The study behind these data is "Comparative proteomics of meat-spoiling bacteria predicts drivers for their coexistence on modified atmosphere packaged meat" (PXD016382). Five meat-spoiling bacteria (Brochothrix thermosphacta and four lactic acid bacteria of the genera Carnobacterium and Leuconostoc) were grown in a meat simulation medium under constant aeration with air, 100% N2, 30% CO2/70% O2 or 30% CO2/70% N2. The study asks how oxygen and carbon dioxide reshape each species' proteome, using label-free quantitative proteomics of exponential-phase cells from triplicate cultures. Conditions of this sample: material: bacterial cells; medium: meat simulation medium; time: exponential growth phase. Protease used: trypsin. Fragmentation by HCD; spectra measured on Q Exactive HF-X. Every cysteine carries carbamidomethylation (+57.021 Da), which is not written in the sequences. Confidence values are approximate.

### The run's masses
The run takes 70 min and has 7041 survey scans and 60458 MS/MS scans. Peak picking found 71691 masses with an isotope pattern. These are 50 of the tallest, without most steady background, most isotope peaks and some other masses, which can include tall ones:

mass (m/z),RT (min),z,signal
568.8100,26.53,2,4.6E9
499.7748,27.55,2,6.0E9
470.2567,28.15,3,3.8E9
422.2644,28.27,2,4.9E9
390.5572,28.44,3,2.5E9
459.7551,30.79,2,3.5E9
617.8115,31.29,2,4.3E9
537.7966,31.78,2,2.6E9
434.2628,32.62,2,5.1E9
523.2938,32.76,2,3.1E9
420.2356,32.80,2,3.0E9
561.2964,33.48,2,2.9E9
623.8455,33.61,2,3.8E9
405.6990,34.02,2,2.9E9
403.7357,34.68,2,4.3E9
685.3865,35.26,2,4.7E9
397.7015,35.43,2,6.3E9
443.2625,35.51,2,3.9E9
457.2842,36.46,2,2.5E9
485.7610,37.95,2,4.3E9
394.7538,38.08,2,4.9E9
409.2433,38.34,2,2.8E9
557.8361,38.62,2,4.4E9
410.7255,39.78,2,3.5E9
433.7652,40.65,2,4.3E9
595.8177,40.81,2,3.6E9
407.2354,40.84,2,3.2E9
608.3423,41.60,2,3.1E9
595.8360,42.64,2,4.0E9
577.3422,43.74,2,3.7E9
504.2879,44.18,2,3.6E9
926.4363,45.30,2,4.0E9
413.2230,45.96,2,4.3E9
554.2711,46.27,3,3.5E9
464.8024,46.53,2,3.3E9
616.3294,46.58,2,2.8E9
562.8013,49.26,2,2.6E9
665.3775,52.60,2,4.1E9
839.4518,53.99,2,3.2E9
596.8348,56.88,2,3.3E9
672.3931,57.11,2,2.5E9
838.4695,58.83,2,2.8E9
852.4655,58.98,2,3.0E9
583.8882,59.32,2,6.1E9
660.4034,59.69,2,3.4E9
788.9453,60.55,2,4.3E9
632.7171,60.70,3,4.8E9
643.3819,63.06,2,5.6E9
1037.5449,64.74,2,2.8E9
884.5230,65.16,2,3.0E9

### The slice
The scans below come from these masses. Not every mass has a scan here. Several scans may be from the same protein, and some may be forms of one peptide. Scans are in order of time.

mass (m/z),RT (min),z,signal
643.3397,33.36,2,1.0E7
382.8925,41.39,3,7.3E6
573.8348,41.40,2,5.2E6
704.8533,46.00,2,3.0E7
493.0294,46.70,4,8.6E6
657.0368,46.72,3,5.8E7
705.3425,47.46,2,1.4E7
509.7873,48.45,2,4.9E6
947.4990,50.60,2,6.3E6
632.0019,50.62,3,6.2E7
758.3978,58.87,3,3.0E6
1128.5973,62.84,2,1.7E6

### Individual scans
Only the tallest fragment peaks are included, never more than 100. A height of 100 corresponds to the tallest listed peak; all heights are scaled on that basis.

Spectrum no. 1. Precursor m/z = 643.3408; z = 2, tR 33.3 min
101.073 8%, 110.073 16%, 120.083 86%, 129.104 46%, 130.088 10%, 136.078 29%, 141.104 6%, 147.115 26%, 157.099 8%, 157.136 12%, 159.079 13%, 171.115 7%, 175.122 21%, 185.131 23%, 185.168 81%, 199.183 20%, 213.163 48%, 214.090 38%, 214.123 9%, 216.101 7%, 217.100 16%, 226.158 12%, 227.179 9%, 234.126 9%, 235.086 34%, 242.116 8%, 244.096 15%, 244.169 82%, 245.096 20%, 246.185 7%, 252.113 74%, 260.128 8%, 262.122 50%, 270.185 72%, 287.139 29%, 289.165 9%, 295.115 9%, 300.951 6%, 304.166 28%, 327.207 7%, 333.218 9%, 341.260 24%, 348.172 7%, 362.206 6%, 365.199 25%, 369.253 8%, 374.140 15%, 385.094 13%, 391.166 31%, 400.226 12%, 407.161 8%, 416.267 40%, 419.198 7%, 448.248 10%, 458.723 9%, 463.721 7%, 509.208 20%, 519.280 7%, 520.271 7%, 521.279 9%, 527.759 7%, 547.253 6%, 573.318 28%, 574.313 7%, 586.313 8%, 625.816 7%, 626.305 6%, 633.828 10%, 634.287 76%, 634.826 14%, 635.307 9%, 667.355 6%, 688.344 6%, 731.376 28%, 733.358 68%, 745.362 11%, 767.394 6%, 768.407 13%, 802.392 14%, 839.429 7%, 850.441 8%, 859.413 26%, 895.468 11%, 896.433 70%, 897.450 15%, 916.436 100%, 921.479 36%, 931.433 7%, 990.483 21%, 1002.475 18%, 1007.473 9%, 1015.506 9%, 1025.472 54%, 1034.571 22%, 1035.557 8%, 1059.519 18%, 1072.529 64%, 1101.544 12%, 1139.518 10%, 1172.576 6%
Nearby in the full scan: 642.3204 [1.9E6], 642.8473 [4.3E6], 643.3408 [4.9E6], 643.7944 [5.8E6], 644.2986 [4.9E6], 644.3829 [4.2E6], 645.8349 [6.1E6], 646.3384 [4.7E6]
Peaks accounted for: 147.12: y1 +K | 244.17: y2 +P | 521.28: y4 +NY | 850.44: y7 +SIE | 921.48: y8 +A | 1034.57: y9 +I | 586.31: y10²⁺ +H | 252.11: b2 +NH | 365.20: b3 +I | 129.10: y1-H2O | 130.09: y1-NH3 | 226.16: y2-H2O | 235.09: b2-NH3 | 348.17: b3-NH3 | 634.83: precursor-NH3²⁺ | 407.16: int ENY | 110.07: Imm-H | 136.08: Imm-Y
Sequences that fit:
1. NHIASIENYPK | 99%
Source protein: Adenine phosphoribosyltransferase (apt, A0A1D2L5C2)

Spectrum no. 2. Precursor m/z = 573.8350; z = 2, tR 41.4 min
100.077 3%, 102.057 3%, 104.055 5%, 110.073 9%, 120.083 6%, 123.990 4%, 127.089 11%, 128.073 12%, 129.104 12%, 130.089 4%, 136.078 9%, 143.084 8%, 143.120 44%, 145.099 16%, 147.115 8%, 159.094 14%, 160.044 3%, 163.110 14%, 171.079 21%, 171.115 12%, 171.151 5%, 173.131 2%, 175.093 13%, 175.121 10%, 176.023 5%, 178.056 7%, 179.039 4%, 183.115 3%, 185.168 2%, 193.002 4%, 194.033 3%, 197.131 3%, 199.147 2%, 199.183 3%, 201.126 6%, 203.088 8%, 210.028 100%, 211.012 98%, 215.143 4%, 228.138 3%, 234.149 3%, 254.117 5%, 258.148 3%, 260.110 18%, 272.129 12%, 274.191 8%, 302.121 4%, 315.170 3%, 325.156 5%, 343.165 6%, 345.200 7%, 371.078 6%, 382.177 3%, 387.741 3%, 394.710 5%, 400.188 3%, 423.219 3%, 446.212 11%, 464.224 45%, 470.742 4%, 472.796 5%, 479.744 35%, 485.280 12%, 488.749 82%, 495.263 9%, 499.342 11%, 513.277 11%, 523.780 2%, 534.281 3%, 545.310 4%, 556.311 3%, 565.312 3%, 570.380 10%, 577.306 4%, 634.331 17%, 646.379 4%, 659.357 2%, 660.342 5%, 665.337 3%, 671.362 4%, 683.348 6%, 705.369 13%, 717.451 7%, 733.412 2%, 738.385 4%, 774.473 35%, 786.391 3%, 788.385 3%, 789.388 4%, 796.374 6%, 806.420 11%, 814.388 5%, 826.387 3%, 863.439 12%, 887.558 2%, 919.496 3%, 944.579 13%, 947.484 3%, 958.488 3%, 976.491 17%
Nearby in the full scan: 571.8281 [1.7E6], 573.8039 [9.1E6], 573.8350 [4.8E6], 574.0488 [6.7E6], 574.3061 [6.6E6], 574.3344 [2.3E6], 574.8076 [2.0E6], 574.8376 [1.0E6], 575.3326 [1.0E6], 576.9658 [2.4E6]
Peaks accounted for: 147.12: y1 +K | 499.34: y4 +PVR | 570.38: y5 +A | 717.45: y6 +F | 774.47: y7 +G | 387.74: y7²⁺ | 887.56: y8 +I | 944.58: y9 +G | 472.80: y9²⁺ | 203.09: b2 +AM | 260.11: b3 +G | 129.10: y1-H2O | 130.09: y1-NH3 | 175.09: a2 | 104.06: Imm-M | 120.08: Imm-F
Sequences that fit:
1. AMGIGFAPVRK | 90%
Source protein: Adenine phosphoribosyltransferase (apt, A0A1D2L5C2)

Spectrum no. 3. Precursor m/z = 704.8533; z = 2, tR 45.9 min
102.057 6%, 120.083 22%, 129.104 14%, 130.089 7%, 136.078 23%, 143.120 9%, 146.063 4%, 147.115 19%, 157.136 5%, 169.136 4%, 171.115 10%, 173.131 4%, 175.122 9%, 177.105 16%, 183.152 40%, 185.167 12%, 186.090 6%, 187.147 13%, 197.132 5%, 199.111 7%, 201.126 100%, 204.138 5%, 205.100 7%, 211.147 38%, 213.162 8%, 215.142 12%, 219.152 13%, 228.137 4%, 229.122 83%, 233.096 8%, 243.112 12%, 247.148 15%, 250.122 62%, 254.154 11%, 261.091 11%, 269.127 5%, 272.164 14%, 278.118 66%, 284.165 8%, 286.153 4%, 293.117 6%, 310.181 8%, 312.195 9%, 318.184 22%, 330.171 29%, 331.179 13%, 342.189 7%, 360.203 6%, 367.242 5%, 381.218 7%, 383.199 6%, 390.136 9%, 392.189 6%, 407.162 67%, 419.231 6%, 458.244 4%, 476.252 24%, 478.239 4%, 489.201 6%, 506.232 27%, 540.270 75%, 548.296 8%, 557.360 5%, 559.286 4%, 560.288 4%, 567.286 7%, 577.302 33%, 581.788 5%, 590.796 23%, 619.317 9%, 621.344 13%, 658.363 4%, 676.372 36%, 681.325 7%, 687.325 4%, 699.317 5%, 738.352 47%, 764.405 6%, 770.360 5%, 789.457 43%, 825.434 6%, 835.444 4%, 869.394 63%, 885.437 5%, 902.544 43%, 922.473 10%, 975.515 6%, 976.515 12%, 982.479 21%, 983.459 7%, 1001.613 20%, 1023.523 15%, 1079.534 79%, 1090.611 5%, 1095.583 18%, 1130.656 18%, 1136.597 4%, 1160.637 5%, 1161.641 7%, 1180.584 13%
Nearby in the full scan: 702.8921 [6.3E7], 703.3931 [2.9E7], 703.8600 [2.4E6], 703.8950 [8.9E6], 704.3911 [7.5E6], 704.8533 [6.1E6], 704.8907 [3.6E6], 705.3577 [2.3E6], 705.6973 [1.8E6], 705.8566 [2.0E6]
Peaks accounted for: 147.12: y1 +K | 310.18: y2 +Y | 381.22: y3 +A | 567.29: y5 +GE | 681.33: y6 +N | 738.35: y7 +G | 869.39: y8 +M | 982.48: y9 +L | 1079.53: y10 +P | 540.27: y10²⁺ | 1180.58: y11 +T | 590.80: y11²⁺ | 229.12: b2 +DI | 330.17: b3 +T | 129.10: y1-H2O | 130.09: y1-NH3 | 581.79: y11-H2O²⁺ | 201.13: a2 | 312.20: int ITP | 342.19: int PLM | 102.06: Imm-E | 136.08: Imm-Y
Sequences that fit:
1. DITPLMGNGEAYK | 99%
Source protein: Adenine phosphoribosyltransferase (apt, A0A1D2L5C2)

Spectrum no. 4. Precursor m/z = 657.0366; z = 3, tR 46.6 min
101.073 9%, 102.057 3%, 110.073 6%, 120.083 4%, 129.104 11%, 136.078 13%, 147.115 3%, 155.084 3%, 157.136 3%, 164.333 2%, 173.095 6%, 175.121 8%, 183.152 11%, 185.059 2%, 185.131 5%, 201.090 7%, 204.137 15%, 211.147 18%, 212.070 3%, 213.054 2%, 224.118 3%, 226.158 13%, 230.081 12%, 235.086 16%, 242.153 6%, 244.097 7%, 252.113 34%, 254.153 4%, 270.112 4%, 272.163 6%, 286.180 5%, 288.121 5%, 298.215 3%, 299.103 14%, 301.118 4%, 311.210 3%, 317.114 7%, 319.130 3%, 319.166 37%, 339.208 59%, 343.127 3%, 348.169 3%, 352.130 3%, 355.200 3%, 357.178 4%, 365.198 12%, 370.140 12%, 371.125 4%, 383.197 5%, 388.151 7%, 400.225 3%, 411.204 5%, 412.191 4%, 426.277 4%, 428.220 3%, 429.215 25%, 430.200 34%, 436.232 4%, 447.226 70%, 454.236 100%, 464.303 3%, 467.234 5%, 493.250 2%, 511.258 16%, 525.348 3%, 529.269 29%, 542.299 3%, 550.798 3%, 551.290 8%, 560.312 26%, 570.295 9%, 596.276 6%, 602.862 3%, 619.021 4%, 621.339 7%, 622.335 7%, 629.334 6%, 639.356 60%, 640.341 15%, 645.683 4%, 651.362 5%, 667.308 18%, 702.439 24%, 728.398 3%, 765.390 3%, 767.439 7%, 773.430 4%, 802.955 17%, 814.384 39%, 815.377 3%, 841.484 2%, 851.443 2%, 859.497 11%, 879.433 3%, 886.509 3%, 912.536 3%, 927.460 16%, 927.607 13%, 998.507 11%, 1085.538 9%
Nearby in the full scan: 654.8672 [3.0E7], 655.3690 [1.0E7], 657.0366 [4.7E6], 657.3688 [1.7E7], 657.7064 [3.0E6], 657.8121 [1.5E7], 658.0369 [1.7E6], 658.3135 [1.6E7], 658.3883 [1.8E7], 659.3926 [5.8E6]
Peaks accounted for: 175.12: y1 +R | 702.44: y6 | 464.30: y8²⁺ +PK | 767.44: y13²⁺ | 802.96: y14²⁺ +A | 859.50: y15²⁺ +I | 619.02: y16³⁺ +H | 252.11: b2 +NH | 365.20: b3 +I | 436.23: b4 +A | 235.09: b2-NH3 | 348.17: b3-NH3 | 224.12: a2 | 651.36: precursor-NH3³⁺ | 102.06: Imm-E | 110.07: Imm-H | 120.08: Imm-F | 136.08: Imm-Y
Sequences that fit:
1. NHIASIENYPKPGIIFR | 90%
Source protein: Adenine phosphoribosyltransferase (apt, A0A1D2L5C2)

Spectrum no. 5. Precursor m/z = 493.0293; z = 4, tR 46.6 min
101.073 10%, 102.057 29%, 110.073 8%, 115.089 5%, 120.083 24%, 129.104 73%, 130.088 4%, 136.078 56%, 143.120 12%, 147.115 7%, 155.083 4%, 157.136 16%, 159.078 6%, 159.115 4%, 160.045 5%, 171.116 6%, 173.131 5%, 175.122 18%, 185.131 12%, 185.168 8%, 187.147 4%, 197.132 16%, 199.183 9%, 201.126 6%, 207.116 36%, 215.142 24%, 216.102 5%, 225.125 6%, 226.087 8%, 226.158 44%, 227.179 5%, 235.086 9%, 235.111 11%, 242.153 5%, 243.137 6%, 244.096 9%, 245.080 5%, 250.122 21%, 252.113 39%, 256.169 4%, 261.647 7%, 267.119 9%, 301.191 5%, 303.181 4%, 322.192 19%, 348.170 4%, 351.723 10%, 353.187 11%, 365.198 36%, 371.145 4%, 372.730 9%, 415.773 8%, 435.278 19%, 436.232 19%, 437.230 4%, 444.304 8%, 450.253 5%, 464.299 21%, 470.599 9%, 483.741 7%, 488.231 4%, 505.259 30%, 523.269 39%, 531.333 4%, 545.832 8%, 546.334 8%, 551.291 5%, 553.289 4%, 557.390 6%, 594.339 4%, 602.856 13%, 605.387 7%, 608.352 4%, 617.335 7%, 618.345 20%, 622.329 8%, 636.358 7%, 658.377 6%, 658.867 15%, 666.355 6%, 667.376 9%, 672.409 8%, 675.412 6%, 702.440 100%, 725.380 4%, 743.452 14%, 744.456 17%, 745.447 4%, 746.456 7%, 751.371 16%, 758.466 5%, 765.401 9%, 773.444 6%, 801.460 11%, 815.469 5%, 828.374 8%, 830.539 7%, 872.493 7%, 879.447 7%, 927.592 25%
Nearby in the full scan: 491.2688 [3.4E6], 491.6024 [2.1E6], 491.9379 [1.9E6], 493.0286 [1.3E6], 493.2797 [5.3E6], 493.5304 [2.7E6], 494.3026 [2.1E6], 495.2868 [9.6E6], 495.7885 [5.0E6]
Same neutral mass as scan 4, at another charge and at about the same time. Recurring here: that scan's b2, b3, b4, y1, y6 and y8²⁺.
Peaks accounted for: 175.12: y1 +R | 322.19: y2 +F | 435.28: y3 +I | 605.39: y5 +GI | 702.44: y6 +P | 351.72: y6²⁺ | 830.54: y7 +K | 415.77: y7²⁺ | 927.59: y8 +P | 464.30: y8²⁺ | 545.83: y9²⁺ +Y | 602.86: y10²⁺ +N | 667.38: y11²⁺ +E | 252.11: b2 +NH | 365.20: b3 +I | 436.23: b4 +A | 523.27: b5 +S | 636.36: b6 +I | 765.40: b7 +E | 879.45: b8 +N | 531.33: y4-NH3 | 594.34: y10-NH3²⁺ | 658.38: y11-H2O²⁺ | 658.87: y11-NH3²⁺ | 235.09: b2-NH3 | 348.17: b3-NH3 | 505.26: b5-H2O | 618.35: b6-H2O | 143.12: int GI-CO | 155.08: int PG | 157.14: int IA-CO | 159.08: int AS | 171.12: int GI | 173.13: int SI-CO | 185.13: int IA | 199.18: int II-CO | 201.13: int SI | 215.14: int IE-CO | 216.10: int EN-CO | 225.13: int IE-H2O | 226.09: int EN-H2O | 226.16: int PK | 227.18: int II | 243.14: int IE | 244.10: int EN | 102.06: Imm-E | 110.07: Imm-H | 120.08: Imm-F | 136.08: Imm-Y | 546.33: y9²⁺ 13C
Sequences that fit:
1. NHIASIENYPKPGIIFR | 99%
Source protein: Adenine phosphoribosyltransferase (apt, A0A1D2L5C2)

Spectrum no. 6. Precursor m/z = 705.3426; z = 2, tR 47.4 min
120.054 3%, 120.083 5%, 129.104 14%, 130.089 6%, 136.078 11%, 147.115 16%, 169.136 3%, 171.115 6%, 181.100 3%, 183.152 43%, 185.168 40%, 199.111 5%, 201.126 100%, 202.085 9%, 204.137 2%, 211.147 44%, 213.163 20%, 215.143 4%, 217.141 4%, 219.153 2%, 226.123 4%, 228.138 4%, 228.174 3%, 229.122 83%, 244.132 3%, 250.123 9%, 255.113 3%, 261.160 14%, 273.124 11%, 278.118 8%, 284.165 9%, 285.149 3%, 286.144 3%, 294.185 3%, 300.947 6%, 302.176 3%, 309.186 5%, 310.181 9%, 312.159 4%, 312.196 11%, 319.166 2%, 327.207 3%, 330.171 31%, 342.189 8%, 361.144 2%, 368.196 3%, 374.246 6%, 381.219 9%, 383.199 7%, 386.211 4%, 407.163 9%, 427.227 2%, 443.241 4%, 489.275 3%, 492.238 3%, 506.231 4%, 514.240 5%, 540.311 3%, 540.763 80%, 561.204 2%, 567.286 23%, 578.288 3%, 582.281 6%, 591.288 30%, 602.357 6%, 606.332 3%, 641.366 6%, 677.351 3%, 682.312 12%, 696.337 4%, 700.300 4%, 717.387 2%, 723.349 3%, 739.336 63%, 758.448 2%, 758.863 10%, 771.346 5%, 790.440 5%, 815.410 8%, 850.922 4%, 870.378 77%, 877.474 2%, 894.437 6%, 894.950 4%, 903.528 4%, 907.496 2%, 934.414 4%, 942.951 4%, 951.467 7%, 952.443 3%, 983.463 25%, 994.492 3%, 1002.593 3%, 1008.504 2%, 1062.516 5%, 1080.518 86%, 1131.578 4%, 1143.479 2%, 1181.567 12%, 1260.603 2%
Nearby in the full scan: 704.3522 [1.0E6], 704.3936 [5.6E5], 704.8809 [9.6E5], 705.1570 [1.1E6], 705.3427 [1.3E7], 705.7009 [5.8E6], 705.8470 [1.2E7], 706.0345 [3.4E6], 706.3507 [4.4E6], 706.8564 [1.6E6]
Against scan 3, the neutral mass is about 0.98 Da heavier. Shared peaks include that scan's b2, b3, y1, y2, y3 and y5. Moved by the same mass: scan 3's y6 to 682.31, y7 to 739.34, y8 to 870.38, y9 to 983.46, y10 to 1080.52.
Peaks accounted for: 147.12: y1 +K | 310.18: y2 +Y | 381.22: y3 +A | 567.29: y5 +GE | 682.31: y6 +N[Deamidated] | 739.34: y7 +G | 870.38: y8 +M | 983.46: y9 +L | 492.24: y9²⁺ | 1080.52: y10 +P | 540.76: y10²⁺ | 1181.57: y11 +T | 591.29: y11²⁺ | 229.12: b2 +DI | 330.17: b3 +T | 427.23: b4 +P | 540.31: b5 +L | 129.10: y1-H2O | 130.09: y1-NH3 | 1062.52: y10-H2O | 582.28: y11-H2O²⁺ | 312.16: b3-H2O | 201.13: a2 | 302.18: a3 | 696.34: precursor-H2O²⁺ | 171.12: int TP-CO | 181.10: int TP-H2O | 183.15: int PL-CO | 199.11: int TP | 211.15: int PL | 215.14: int IT | 294.19: int ITP-H2O | 312.20: int ITP | 342.19: int PLM | 443.24: int TPLM | 514.24: int PLMGN[Deamidated] | 136.08: Imm-Y
Sequences that fit:
1. DITPLMGN[Deamidated]GEAYK | 99%
Source protein: Adenine phosphoribosyltransferase (apt, A0A1D2L5C2)

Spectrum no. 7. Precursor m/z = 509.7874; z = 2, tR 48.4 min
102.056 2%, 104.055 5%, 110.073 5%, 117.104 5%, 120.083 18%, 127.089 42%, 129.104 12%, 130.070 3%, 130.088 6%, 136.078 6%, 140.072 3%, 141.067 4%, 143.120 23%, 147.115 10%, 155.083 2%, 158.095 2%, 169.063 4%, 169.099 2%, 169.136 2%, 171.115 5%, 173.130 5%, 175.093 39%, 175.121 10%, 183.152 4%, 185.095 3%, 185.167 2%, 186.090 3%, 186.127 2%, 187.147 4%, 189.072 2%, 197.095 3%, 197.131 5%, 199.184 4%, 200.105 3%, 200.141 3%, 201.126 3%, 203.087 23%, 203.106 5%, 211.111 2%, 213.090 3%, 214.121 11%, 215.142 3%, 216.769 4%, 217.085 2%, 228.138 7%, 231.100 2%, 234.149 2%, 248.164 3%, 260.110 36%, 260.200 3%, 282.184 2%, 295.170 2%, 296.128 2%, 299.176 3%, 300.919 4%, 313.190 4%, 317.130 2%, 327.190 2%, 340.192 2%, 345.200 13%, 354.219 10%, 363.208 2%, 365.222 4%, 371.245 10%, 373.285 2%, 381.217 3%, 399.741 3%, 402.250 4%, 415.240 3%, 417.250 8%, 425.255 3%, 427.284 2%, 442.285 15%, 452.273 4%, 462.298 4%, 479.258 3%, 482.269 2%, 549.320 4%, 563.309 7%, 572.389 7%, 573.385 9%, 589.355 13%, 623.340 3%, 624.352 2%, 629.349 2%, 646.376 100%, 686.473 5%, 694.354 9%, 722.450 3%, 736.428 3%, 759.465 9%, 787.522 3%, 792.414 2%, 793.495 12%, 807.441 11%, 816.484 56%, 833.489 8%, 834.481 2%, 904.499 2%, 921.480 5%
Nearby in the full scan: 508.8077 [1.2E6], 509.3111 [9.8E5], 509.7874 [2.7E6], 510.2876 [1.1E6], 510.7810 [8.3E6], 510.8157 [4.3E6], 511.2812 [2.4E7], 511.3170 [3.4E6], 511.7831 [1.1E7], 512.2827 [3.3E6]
Compared with scan 2, this peptide measures about 128.10 Da lighter. Shared peaks include that scan's b2 and b3. Moved by the same mass: that scan's y4 to 371.25 (y3 here), y5 to 442.29 (y4 here), y6 to 589.36 (y5 here), y7 to 646.38 (y6 here), y8 to 759.47 (y7 here).
Peaks accounted for: 175.12: y1 +R | 371.25: y3 +PV | 442.29: y4 +A | 589.36: y5 +F | 646.38: y6 +G | 759.47: y7 +I | 816.48: y8 +G | 203.09: b2 +AM | 260.11: b3 +G | 158.10: y1-NH3 | 354.22: y3-NH3 | 425.26: y4-NH3 | 629.35: y6-NH3 | 175.09: a2 | 143.12: int GI-CO | 169.10: int AP | 169.14: int PV-CO | 171.12: int GI | 189.07: int MG | 197.13: int PV | 228.14: int GIG | 415.24: int FAPV | 104.06: Imm-M | 120.08: Imm-F
Sequences that fit:
1. AMGIGFAPVR | 99%
Source protein: Adenine phosphoribosyltransferase (apt, A0A1D2L5C2)

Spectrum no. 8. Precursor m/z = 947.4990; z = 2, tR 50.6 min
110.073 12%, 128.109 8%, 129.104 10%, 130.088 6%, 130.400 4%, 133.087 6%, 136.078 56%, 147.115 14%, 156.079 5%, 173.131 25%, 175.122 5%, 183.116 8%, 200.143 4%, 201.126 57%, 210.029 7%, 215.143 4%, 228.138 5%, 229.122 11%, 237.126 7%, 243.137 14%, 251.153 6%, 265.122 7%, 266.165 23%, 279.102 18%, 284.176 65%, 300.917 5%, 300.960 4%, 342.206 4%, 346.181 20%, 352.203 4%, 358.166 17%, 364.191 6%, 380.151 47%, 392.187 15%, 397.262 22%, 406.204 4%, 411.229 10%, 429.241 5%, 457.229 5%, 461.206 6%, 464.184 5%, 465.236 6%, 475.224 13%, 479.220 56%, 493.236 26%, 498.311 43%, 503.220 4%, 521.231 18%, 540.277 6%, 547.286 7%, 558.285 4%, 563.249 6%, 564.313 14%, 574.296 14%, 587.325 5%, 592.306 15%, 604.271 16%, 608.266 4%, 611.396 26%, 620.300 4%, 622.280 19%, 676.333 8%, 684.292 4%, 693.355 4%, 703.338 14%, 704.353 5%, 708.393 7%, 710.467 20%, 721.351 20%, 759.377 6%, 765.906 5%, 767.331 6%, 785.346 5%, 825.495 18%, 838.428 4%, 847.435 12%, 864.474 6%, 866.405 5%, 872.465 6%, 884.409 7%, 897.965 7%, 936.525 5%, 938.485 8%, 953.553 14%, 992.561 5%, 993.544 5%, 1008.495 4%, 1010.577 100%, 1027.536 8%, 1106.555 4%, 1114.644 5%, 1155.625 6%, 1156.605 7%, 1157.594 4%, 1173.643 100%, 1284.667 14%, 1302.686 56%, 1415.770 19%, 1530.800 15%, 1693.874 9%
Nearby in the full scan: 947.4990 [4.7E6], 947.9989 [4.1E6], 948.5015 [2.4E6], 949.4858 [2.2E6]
Peaks accounted for: 147.12: y1 +K | 284.18: y2 +H | 397.26: y3 +I | 498.31: y4 +T | 611.40: y5 +L | 710.47: y6 +V | 825.50: y7 +D | 953.55: y8 +Q | 1010.58: y9 +G | 1173.64: y10 +Y | 587.33: y10²⁺ | 1302.69: y11 +E | 1415.77: y12 +L | 708.39: y12²⁺ | 1530.80: y13 +D | 765.91: y13²⁺ | 1693.87: y14 +Y | 847.44: y14²⁺ | 897.97: y15²⁺ +T | 201.13: b2 +VT | 364.19: b3 +Y | 479.22: b4 +D | 592.31: b5 +L | 721.35: b6 +E | 884.41: b7 +Y | 129.10: y1-H2O | 130.09: y1-NH3 | 266.17: y2-H2O | 936.53: y8-NH3 | 992.56: y9-H2O | 993.54: y9-NH3 | 1155.63: y10-H2O | 1284.67: y11-H2O | 838.43: y14-H2O²⁺ | 183.12: b2-H2O | 346.18: b3-H2O | 461.21: b4-H2O | 574.30: b5-H2O | 703.34: b6-H2O | 866.41: b7-H2O | 173.13: a2 | 564.31: a5 | 693.36: a6 | 938.49: precursor-H2O²⁺ | 215.14: int LT | 229.12: int DL | 237.13: int TY-CO | 243.14: int LE | 251.15: int IH | 265.12: int TY | 279.10: int YD | 352.20: int TIH | 358.17: int DLE | 380.15: int TYD | 392.19: int YDL | 406.20: int LEY | 429.24: int DVLT | 464.18: int YGQD | 493.24: int TYDL | 521.23: int YDLE | 110.07: Imm-H | 136.08: Imm-Y
Sequences that fit:
1. VTYDLEYGQDVLTIHK | 99%
Source protein: Adenine phosphoribosyltransferase (apt, A0A1D2L5C2)

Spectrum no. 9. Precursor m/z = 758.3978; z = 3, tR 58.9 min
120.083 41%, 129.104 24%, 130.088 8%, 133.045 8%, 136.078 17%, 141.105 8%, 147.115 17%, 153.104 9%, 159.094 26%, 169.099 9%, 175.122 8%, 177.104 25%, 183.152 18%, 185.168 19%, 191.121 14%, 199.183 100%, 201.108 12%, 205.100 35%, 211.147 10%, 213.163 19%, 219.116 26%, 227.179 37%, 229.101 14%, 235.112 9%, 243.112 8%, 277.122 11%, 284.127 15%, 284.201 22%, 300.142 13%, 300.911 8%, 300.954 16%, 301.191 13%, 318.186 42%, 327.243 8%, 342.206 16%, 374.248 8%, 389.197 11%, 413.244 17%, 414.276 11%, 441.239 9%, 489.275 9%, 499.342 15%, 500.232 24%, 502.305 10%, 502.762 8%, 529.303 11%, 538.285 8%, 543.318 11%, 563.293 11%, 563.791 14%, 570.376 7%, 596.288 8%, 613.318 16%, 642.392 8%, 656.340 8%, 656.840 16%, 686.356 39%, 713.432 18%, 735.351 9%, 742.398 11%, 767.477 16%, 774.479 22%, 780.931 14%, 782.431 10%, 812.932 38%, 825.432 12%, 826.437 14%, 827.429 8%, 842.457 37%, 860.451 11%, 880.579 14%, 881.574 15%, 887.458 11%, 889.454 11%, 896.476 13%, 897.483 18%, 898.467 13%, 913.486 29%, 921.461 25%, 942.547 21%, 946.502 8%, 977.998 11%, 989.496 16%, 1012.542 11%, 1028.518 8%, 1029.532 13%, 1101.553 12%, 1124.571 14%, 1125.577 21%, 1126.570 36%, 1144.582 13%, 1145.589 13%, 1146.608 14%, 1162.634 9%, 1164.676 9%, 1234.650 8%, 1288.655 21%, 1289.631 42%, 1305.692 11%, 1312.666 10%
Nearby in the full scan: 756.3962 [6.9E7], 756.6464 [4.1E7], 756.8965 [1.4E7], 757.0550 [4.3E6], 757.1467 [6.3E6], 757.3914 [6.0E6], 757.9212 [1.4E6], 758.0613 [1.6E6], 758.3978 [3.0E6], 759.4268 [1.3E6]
Peaks accounted for: 147.12: y1 +K | 499.34: y4 +PVR | 570.38: y5 +A | 774.48: y7 +GF | 812.93: y15²⁺ | 921.46: y17²⁺ +GC | 978.00: y18²⁺ +I | 205.10: b2 +GF | 318.19: b3 +I | 129.10: y1-H2O | 130.09: y1-NH3 | 780.93: y15-CH4SO²⁺ | 889.45: y17-CH4SO²⁺ | 177.10: a2 | 120.08: Imm-F | 133.05: Imm-C(cam) | 136.08: Imm-Y
Sequences that fit:
1. GFIIGCPMAYAM[Oxidation]GIGFAPVRK via the M+1 peak | 70%
2. GFIIGCPM[Oxidation]AYAMGIGFAPVRK via the M+1 peak | 20%
The doubt is over which residue is modified.
Source protein: Adenine phosphoribosyltransferase (apt, A0A1D2L5C2)

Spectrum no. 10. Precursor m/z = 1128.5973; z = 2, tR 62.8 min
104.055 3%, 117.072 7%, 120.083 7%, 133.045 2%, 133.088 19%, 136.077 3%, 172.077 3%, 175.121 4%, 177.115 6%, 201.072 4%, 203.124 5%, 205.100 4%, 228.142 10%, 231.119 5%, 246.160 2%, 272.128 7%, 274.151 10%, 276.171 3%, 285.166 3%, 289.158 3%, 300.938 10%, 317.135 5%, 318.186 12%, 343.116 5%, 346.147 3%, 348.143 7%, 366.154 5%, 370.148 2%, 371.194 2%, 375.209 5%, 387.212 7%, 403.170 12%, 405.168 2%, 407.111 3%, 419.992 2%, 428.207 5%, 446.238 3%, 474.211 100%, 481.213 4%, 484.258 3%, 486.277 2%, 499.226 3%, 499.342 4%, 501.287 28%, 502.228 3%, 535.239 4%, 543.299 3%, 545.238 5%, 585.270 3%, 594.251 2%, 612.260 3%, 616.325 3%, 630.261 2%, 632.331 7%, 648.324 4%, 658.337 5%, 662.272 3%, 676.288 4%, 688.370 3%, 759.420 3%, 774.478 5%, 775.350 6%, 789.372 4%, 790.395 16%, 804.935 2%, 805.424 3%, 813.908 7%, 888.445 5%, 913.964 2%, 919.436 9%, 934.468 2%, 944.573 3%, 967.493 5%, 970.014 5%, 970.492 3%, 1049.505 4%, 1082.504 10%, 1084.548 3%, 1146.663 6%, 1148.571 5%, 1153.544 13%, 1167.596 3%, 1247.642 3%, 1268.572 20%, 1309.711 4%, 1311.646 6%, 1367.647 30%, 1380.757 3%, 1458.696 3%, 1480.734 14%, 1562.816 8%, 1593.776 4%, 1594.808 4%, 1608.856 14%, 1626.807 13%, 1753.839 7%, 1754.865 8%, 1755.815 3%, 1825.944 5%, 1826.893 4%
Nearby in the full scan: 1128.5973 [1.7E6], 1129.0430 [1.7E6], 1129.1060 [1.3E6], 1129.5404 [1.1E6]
Against scan 2, the neutral mass is about 1109.52 Da heavier. Shared peaks include that scan's y4, y7 and y9.
Peaks accounted for: 499.34: y4 | 774.48: y7 +GFA | 944.57: y9 +GI | 1146.66: y11 +AM | 1309.71: y12 +Y | 1380.76: y13 +A | 1608.86: y15 +PM | 804.94: y15²⁺ | 970.01: y18²⁺ +IGC | 205.10: b2 +GF | 318.19: b3 +I | 648.32: b6 +IGC | 104.06: Imm-M | 120.08: Imm-F | 133.05: Imm-C(cam) | 136.08: Imm-Y
Sequences that fit:
1. GFIIGCPMAYAMGIGFAPVRK | 90%
Source protein: Adenine phosphoribosyltransferase (apt, A0A1D2L5C2)

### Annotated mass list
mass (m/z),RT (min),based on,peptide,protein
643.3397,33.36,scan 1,NHIASIENYPK,apt
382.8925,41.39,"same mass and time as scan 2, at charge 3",AMGIGFAPVRK,apt
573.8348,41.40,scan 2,AMGIGFAPVRK,apt
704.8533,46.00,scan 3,DITPLMGNGEAYK,apt
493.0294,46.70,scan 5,NHIASIENYPKPGIIFR,apt
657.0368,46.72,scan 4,NHIASIENYPKPGIIFR,apt
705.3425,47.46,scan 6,DITPLMGN[Deamidated]GEAYK,apt
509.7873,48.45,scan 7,AMGIGFAPVR,apt
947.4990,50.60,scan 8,VTYDLEYGQDVLTIHK,apt
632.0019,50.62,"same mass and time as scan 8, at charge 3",VTYDLEYGQDVLTIHK,apt
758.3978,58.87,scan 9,GFIIGCPMAYAM[Oxidation]GIGFAPVRK via the M+1 peak (site uncertain),apt
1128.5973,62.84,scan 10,GFIIGCPMAYAMGIGFAPVRK,apt

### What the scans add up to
- Scans 1, 2, 3, 4, 5, 6, 7, 8, 9 and 10: 7 peptides of Adenine phosphoribosyltransferase (apt, A0A1D2L5C2). These scans cover residues 8-37, 62-82 and 93-108 of its 173 residues.